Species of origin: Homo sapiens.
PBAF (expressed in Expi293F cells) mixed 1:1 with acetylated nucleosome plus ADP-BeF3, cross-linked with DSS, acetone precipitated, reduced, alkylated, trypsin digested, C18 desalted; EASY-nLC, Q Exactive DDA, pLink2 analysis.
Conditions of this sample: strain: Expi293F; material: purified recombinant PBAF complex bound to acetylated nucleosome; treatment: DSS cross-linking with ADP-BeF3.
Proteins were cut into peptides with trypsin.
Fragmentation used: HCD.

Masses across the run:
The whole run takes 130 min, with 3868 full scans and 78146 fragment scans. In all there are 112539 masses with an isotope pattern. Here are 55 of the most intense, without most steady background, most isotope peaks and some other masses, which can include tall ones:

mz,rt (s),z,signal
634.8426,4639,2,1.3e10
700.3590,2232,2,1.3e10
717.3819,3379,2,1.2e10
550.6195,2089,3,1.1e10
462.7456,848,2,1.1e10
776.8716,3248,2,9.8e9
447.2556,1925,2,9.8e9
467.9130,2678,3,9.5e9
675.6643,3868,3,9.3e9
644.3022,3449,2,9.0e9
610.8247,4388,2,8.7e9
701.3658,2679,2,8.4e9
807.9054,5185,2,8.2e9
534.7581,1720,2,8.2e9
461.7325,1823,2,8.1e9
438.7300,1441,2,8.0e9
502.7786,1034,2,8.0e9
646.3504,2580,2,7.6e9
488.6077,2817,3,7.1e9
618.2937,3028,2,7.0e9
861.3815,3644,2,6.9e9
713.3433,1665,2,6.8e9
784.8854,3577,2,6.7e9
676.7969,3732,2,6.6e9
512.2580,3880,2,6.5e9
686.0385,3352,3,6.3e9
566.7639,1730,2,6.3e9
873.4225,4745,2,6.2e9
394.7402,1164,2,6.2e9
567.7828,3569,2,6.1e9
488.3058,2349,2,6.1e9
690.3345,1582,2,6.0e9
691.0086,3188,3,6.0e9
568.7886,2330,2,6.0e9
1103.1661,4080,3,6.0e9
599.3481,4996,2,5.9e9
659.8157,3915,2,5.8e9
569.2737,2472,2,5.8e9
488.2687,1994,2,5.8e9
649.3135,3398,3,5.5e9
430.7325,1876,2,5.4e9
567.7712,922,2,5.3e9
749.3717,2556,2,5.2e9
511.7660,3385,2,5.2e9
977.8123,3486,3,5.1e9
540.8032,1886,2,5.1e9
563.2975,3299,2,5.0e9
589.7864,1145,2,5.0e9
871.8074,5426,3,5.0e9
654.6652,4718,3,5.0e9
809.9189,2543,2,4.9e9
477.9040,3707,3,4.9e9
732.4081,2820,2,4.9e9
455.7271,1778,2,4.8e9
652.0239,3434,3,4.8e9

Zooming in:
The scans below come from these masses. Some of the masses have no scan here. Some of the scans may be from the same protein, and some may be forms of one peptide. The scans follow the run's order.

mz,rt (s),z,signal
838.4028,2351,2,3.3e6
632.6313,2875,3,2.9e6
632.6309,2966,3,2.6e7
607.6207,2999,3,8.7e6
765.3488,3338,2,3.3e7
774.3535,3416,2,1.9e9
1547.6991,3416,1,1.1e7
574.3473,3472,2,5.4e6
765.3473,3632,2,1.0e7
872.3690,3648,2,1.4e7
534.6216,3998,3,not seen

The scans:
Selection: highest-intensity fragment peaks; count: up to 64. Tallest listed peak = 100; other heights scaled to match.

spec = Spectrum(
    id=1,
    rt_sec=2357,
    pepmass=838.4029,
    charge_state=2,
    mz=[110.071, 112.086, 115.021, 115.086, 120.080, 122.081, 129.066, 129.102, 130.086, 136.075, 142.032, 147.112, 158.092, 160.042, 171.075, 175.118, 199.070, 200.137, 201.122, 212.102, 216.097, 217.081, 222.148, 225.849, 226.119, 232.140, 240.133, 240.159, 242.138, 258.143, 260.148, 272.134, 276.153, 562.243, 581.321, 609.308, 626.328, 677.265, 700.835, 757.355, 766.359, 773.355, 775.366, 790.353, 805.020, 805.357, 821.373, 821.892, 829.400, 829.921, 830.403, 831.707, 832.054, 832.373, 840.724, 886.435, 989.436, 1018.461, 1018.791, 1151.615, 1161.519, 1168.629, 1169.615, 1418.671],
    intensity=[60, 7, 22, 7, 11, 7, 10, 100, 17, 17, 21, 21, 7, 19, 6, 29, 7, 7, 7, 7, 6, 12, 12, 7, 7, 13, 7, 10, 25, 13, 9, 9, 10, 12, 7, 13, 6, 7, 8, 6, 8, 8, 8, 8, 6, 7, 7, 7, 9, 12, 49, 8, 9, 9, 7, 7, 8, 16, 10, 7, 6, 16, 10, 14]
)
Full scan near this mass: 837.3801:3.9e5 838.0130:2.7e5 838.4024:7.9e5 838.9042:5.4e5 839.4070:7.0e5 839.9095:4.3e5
Interpreted peaks:
147.112: y1
276.153: y2
562.243: y5
677.265: y6
790.353: y7
1161.519: y10
200.137: b2
773.355: b7
886.435: b8
700.835: b13²⁺
129.102: y1-H2O
130.086: y1-NH3
258.143: y2-H2O
829.400: precursor-H2O²⁺
First choice: KASEVEEILDGNDEK (0.99)

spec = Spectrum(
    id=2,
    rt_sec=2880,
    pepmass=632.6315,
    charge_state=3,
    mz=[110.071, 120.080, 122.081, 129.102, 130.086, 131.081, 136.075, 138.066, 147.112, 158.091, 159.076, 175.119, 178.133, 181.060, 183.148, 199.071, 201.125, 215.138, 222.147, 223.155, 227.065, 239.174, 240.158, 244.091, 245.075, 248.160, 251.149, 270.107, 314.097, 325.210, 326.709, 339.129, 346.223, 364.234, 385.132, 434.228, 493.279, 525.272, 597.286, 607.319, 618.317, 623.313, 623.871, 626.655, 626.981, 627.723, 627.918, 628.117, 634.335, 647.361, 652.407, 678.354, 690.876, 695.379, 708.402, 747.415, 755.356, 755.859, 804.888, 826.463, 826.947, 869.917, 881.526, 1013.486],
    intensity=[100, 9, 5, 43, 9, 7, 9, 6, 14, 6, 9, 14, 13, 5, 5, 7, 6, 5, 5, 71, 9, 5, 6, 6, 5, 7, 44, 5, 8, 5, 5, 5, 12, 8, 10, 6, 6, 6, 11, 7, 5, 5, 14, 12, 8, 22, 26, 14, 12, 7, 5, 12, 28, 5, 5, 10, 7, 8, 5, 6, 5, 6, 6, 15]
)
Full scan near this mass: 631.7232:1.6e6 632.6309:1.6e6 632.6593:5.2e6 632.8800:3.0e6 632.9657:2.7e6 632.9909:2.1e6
Interpreted peaks: no assignments
First choice: unassigned

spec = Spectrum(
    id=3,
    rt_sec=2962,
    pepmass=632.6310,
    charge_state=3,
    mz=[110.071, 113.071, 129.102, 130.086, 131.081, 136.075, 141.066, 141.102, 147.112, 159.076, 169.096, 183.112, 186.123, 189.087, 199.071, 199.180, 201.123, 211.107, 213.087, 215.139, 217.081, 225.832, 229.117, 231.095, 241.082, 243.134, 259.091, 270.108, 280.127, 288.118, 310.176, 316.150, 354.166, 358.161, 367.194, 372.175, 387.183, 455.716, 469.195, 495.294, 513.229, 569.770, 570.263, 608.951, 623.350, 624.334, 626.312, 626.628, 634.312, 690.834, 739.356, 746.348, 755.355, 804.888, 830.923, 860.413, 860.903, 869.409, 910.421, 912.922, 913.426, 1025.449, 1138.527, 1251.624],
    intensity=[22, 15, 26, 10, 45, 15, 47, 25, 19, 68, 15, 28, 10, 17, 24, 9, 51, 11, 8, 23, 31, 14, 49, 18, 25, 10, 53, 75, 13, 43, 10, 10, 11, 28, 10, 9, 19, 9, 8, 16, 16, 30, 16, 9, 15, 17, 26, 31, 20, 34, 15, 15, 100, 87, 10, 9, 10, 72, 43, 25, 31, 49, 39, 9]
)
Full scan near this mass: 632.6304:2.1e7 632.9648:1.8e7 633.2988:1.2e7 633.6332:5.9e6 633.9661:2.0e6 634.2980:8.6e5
Interpreted peaks:
147.112: y1
310.176: y2
495.294: y3
624.334: y4
739.356: y5
910.421: y7
455.716: y7²⁺
1025.449: y8
513.229: y8²⁺
1138.527: y9
569.770: y9²⁺
1251.624: y10
626.312: y10²⁺
690.834: y11²⁺
755.355: y12²⁺
804.888: y13²⁺
869.409: y14²⁺
912.922: y15²⁺
608.951: y15³⁺
159.076: b2
288.118: b3
387.183: b4
129.102: y1-H2O
130.086: y1-NH3
746.348: y12-H2O²⁺
860.413: y14-H2O²⁺
860.903: y14-NH3²⁺
141.066: b2-H2O
270.108: b3-H2O
131.081: a2
626.628: precursor-H2O³⁺
189.087: SE-CO internal
199.071: SE-H2O internal
201.123: EV-CO internal
211.107: EV-H2O internal
215.139: EI-CO internal
217.081: SE internal
229.117: EV internal
231.095: EE-CO internal
241.082: EE-H2O internal
243.134: EI internal
259.091: EE internal
316.150: SEV internal
354.166: EEI-H2O internal
358.161: EVE internal
372.175: EEI internal
136.075: immonium Y
913.426: y15²⁺ M+1
First choice: ASEVEEILDGNDEK(+57.02)YK (0.70)

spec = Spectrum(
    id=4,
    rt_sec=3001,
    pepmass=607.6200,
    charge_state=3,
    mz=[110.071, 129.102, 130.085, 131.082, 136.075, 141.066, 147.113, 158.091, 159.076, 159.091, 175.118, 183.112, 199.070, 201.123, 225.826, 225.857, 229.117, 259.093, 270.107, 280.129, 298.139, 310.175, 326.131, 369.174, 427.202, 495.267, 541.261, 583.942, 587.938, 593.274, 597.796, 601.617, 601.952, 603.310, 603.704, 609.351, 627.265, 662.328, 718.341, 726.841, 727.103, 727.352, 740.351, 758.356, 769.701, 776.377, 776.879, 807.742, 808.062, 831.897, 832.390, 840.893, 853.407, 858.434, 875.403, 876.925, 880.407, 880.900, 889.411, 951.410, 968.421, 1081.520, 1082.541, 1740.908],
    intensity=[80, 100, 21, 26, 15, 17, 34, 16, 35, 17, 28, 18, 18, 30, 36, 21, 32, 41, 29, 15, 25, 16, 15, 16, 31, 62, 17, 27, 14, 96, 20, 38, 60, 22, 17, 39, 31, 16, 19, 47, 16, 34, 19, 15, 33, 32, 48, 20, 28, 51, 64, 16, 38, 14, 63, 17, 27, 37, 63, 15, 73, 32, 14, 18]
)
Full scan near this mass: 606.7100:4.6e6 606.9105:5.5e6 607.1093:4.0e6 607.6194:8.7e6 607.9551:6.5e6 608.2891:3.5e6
Interpreted peaks:
147.113: y1
310.175: y2
853.407: y7
427.202: y7²⁺
968.421: y8
1081.520: y9
541.261: y9²⁺
597.796: y10²⁺
662.328: y11²⁺
726.841: y12²⁺
776.377: y13²⁺
831.897: y14²⁺
875.403: y15²⁺
583.942: y15³⁺
159.076: b2
270.107: b3
369.174: b4
627.265: b6
740.351: b7
129.102: y1-H2O
130.085: y1-NH3
951.410: y8-NH3
718.341: y12-NH3²⁺
141.066: b2-H2O
131.082: a2
601.617: precursor-H2O³⁺
601.952: precursor-NH3³⁺
280.129: SE(-18.01)V-H2O internal
298.139: SE(-18.01)V internal
136.075: immonium Y
776.879: y13²⁺ M+1
First choice: ASE(-18.01)VEEILDGNDEKYK (0.85)

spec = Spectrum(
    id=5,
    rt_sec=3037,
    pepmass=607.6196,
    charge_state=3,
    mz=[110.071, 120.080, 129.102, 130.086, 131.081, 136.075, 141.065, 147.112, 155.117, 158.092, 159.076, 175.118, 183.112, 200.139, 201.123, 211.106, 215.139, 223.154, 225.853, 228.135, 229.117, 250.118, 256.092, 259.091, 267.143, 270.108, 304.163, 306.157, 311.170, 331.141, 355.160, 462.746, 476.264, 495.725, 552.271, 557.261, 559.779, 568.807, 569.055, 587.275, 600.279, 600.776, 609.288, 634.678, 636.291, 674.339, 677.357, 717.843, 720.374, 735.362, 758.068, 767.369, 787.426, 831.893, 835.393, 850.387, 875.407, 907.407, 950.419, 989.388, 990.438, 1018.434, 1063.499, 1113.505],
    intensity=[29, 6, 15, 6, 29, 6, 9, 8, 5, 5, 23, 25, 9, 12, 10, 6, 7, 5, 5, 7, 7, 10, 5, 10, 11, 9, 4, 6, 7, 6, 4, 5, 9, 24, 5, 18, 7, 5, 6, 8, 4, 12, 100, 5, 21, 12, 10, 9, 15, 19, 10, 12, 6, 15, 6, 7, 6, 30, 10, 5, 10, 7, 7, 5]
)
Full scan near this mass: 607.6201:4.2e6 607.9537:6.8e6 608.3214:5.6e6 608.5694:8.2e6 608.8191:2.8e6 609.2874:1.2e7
Same precursor as scan 4. A modification may sit on another residue here, which would move the fragments between the two sites. Recurring here: that scan's b2, y1, y14²⁺ and y15²⁺.
Interpreted peaks:
147.112: y1
835.393: y7
950.419: y8
1063.499: y9
717.843: y12²⁺
767.369: y13²⁺
831.893: y14²⁺
875.407: y15²⁺
159.076: b2
129.102: y1-H2O
130.086: y1-NH3
141.065: b2-H2O
270.108: b3-H2O
131.081: a2
355.160: D(-18.01)EK internal
136.075: immonium Y
First choice: ASEVEEILDGND(-18.01)EKYK (0.55) or ASEVEEILDGNDE(-18.01)KYK (0.25) or ASEVEEILD(-18.01)GNDEKYK (0.05)
The peaks do not settle the modification site.

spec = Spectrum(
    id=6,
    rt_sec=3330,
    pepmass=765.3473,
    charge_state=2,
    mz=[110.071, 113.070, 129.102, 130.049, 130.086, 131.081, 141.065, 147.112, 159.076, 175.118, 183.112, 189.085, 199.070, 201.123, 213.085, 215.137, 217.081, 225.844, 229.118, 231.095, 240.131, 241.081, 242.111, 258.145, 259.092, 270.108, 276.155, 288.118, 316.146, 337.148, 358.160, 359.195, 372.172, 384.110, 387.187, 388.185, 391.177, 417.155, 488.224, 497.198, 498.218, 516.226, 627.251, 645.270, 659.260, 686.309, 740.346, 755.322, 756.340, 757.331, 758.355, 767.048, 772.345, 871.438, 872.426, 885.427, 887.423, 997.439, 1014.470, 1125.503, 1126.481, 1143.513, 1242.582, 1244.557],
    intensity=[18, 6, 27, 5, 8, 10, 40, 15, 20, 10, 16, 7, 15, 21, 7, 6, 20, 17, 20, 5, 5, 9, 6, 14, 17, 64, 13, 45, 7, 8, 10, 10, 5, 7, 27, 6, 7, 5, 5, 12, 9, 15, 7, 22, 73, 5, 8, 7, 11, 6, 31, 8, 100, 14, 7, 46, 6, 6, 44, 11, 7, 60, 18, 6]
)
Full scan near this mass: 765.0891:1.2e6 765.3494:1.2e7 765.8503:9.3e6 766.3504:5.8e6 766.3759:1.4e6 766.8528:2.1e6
Against scan 4, this peptide measures about 291.16 Da lighter. The peaks in common include that scan's b2 and y1. Moved by the same mass, divided by the ion's charge: that scan's y14²⁺ to 686.309 (y12²⁺ here).
Interpreted peaks:
147.112: y1
276.155: y2
391.177: y3
659.260: y6
772.345: y7
885.427: y8
1014.470: y9
1143.513: y10
1242.582: y11
686.309: y12²⁺
159.076: b2
288.118: b3
387.187: b4
516.226: b5
645.270: b6
758.355: b7
871.438: b8
129.102: y1-H2O
130.086: y1-NH3
258.145: y2-H2O
755.322: y7-NH3
997.439: y9-NH3
1125.503: y10-H2O
1126.481: y10-NH3
141.065: b2-H2O
270.108: b3-H2O
498.218: b5-H2O
740.346: b7-H2O
131.081: a2
756.340: precursor-H2O²⁺
189.085: SE-CO internal
199.070: SE-H2O internal
201.123: EV-CO internal
217.081: SE internal
229.118: EV internal
231.095: EE-CO internal
241.081: EE-H2O internal
259.092: EE internal
358.160: EVE internal
First choice: ASEVEEILD(-18.01)GNDEK (0.70) or ASEVEEILDGND(-18.01)EK (0.15)
The peaks do not settle the modification site.

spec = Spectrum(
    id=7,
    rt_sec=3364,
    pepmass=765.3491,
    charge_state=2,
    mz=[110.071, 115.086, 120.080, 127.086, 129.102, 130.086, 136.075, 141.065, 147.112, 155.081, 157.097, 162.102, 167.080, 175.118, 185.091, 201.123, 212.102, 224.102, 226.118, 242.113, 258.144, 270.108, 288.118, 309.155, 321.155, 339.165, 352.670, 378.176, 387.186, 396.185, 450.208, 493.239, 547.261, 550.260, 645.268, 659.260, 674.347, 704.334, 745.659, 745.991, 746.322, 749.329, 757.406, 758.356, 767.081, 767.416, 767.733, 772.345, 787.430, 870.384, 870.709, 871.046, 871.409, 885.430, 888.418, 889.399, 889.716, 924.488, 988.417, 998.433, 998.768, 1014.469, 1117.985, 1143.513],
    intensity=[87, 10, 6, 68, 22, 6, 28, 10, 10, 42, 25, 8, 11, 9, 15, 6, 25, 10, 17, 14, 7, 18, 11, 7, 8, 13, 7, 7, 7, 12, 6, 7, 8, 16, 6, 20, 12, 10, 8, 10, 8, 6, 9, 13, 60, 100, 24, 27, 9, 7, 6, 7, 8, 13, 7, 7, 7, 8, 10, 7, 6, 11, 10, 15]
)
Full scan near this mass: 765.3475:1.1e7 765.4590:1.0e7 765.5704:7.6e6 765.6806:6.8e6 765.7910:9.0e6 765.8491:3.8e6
Interpreted peaks:
147.112: y1
659.260: y6
772.345: y7
885.430: y8
1014.469: y9
1143.513: y10
288.118: b3
387.186: b4
645.268: b6
758.356: b7
129.102: y1-H2O
130.086: y1-NH3
258.144: y2-H2O
141.065: b2-H2O
270.108: b3-H2O
First choice: ASEVEEILD(-18.01)GNDEK (0.35) or ASEVEEILDGND(-18.01)EK (0.35) or ASEVEEILDGNDE(-18.01)K (0.20)
The peaks do not settle the modification site.

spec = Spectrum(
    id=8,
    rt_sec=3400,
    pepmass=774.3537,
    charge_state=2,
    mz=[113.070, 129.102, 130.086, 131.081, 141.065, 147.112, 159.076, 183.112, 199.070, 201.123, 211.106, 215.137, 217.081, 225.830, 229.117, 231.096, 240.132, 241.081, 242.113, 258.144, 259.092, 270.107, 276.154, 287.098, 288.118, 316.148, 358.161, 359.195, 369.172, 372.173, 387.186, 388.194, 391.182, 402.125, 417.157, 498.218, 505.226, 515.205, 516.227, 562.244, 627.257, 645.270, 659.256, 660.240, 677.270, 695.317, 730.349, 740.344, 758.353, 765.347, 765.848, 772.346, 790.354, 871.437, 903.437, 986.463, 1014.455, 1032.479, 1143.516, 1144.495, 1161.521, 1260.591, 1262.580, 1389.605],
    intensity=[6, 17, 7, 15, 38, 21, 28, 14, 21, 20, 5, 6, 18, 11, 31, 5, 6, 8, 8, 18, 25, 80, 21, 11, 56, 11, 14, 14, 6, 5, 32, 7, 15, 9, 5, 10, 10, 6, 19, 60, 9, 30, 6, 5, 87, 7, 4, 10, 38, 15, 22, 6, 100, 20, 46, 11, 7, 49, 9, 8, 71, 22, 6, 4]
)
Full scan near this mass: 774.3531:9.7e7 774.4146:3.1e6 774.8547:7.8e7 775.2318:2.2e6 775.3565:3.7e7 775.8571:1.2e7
Relative to scan 1, the neutral mass is about 128.10 Da lighter. Shared peaks include that scan's y1, y2, y5, y6, y7 and y10. Shifted by that mass: scan 1's b7 to 645.270 (b6 here), b8 to 758.353 (b7 here).
Interpreted peaks:
147.112: y1
276.154: y2
391.182: y3
505.226: y4
562.244: y5
677.270: y6
790.354: y7
903.437: y8
1032.479: y9
1161.521: y10
1260.591: y11
695.317: y12²⁺
159.076: b2
288.118: b3
387.186: b4
516.227: b5
645.270: b6
758.353: b7
871.437: b8
986.463: b9
129.102: y1-H2O
130.086: y1-NH3
258.144: y2-H2O
659.256: y6-H2O
660.240: y6-NH3
772.346: y7-H2O
1143.516: y10-H2O
1144.495: y10-NH3
141.065: b2-H2O
270.107: b3-H2O
369.172: b4-H2O
498.218: b5-H2O
627.257: b6-H2O
740.344: b7-H2O
131.081: a2
765.347: precursor-H2O²⁺
765.848: precursor-NH3²⁺
199.070: SE-H2O internal
201.123: EV-CO internal
211.106: EV-H2O internal
217.081: SE internal
229.117: EV internal
231.096: EE-CO internal
241.081: EE-H2O internal
259.092: EE internal
287.098: DGN internal
316.148: SEV internal
358.161: EVE internal
372.173: EEI internal
402.125: DGND internal
First choice: ASEVEEILDGNDEK (0.99)

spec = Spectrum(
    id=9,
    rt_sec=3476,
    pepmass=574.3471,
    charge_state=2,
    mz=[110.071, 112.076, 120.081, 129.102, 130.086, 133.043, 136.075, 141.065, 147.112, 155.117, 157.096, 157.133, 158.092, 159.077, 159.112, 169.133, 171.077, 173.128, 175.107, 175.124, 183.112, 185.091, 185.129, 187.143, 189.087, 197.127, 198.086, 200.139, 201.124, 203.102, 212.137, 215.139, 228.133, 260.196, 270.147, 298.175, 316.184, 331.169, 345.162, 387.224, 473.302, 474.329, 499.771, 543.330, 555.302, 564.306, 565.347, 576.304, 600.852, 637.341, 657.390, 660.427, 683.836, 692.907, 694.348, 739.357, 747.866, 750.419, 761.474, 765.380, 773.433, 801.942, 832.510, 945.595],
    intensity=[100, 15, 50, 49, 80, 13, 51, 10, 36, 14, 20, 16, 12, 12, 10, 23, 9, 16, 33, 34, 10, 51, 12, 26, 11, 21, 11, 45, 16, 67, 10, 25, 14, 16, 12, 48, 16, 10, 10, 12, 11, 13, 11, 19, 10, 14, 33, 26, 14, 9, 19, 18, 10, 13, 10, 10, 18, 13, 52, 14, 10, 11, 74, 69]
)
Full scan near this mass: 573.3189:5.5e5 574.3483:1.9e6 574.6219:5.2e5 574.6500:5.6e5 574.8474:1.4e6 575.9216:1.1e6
Interpreted peaks:
147.112: y1
260.196: y2
474.329: y4
660.427: y6
761.474: y7
832.510: y8
945.595: y9
473.302: y9²⁺
203.102: b2
316.184: b3
387.224: b4
129.102: y1-H2O
130.086: y1-NH3
185.091: b2-H2O
298.175: b3-H2O
175.107: a2
565.347: precursor-H2O²⁺
157.133: LA-CO internal
171.077: TS-H2O internal
173.128: VT-CO internal
183.112: VT-H2O internal
185.129: LA internal
187.143: TL-CO internal
189.087: TS internal
197.127: TL-H2O internal
201.124: VT internal
215.139: TL internal
First choice: TTLATSVTLLK (0.99)

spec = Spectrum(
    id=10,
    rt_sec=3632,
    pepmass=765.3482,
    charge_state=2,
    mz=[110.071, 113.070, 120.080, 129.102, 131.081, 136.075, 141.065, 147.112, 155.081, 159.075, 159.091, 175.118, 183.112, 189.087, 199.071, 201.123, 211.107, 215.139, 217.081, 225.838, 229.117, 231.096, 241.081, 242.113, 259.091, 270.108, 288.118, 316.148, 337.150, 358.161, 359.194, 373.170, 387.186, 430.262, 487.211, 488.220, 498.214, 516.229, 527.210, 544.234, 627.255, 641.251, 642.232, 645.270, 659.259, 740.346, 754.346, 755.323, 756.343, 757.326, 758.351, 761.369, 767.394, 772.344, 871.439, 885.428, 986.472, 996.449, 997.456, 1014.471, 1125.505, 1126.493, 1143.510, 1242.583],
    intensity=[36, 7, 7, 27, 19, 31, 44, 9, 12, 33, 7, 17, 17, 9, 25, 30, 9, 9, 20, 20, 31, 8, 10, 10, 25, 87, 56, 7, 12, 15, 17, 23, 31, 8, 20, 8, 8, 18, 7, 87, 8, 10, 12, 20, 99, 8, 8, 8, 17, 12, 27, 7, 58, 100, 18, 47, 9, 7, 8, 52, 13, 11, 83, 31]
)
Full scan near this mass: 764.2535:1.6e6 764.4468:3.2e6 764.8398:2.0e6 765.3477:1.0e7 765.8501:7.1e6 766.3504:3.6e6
Compared with scan 8, the neutral mass is about 18.01 Da lighter. The peaks in common include scan 8's b3, b4, b5, b6, b7, b8, b9 and y1. Shifted by that mass: that scan's y3 to 373.170, y4 to 487.211, y5 to 544.234, y6 to 659.259, y7 to 772.344.
Interpreted peaks:
147.112: y1
373.170: y3
487.211: y4
544.234: y5
659.259: y6
772.344: y7
885.428: y8
1014.471: y9
1143.510: y10
1242.583: y11
159.075: b2
288.118: b3
387.186: b4
516.229: b5
645.270: b6
758.351: b7
871.439: b8
986.472: b9
129.102: y1-H2O
527.210: y5-NH3
641.251: y6-H2O
642.232: y6-NH3
755.323: y7-NH3
996.449: y9-H2O
1125.505: y10-H2O
1126.493: y10-NH3
141.065: b2-H2O
270.108: b3-H2O
498.214: b5-H2O
627.255: b6-H2O
740.346: b7-H2O
131.081: a2
359.194: a4
756.343: precursor-H2O²⁺
189.087: SE-CO internal
199.071: SE-H2O internal
201.123: EV-CO internal
211.107: EV-H2O internal
217.081: SE internal
229.117: EV internal
231.096: EE-CO internal
241.081: EE-H2O internal
259.091: EE internal
316.148: SEV internal
358.161: EVE internal
997.456: y9-H2O M+1
First choice: ASEVEEILDGND(-18.01)EK (0.65) or ASEVEEILDGNDE(-18.01)K (0.25)
The peaks do not settle the modification site.

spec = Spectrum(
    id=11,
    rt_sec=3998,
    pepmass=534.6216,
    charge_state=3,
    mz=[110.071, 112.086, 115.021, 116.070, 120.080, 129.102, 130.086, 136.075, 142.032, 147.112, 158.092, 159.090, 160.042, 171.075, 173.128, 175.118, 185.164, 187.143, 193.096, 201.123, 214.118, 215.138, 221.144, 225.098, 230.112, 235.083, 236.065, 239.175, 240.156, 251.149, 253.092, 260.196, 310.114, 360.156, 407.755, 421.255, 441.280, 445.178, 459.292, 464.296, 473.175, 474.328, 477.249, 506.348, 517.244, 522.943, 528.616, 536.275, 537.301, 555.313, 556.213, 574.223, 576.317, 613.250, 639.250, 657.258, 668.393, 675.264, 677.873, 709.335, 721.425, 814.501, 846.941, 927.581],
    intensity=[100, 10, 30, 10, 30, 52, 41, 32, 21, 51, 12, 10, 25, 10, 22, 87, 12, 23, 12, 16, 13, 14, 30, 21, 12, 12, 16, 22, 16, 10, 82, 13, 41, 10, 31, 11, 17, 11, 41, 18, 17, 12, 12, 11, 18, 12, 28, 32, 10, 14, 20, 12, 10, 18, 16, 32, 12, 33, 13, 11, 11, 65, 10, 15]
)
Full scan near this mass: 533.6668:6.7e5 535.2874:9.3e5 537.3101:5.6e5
Interpreted peaks:
147.112: y1
260.196: y2
187.143: y3²⁺
474.328: y4
814.501: y8
407.755: y8²⁺
927.581: y9
464.296: y9²⁺
253.092: b2
310.114: b3
473.175: b4
574.223: b5
675.264: b6
129.102: y1-H2O
130.086: y1-NH3
235.083: b2-H2O
556.213: b5-H2O
657.258: b6-H2O
225.098: a2
445.178: a4
528.616: precursor-H2O³⁺
171.075: T(-18.01)S internal
173.128: VT-CO internal
201.123: VT internal
215.138: TL internal
110.071: immonium H
136.075: immonium Y
First choice: DHGYTTLAT(-18.01)SVTLLK (0.45) or DHGYTTLATS(-18.01)VTLLK (0.40)
The peaks do not settle the modification site.

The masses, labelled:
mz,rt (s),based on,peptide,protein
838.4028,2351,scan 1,KASEVEEILDGNDEK,SMARCB1
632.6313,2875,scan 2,no label,-
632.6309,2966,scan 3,ASEVEEILDGNDEK(+57.02)YK (uncertain),"SMARCB1, if the peptide is right"
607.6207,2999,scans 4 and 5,ASE(-18.01)VEEILDGNDEKYK,SMARCB1
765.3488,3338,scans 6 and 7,ASEVEEILD(-18.01)GNDEK (site uncertain),SMARCB1
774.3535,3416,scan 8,ASEVEEILDGNDEK,SMARCB1
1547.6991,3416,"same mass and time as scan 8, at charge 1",ASEVEEILDGNDEK,SMARCB1
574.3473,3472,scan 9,TTLATSVTLLK,SMARCB1
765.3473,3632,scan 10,ASEVEEILDGND(-18.01)EK (site uncertain),SMARCB1
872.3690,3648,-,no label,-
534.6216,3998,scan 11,DHGYTTLAT(-18.01)SVTLLK (site uncertain),SMARCB1

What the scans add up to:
- Scans 1, 4, 5, 6, 7, 8, 9, 10 and 11: 5 peptides of SWI/SNF-related matrix-associated actin-dependent regulator of chromatin subfamily B member 1 (SMARCB1, Q12824). These scans cover residues 78-108 of its 385 residues. Scan 3 may belong here too.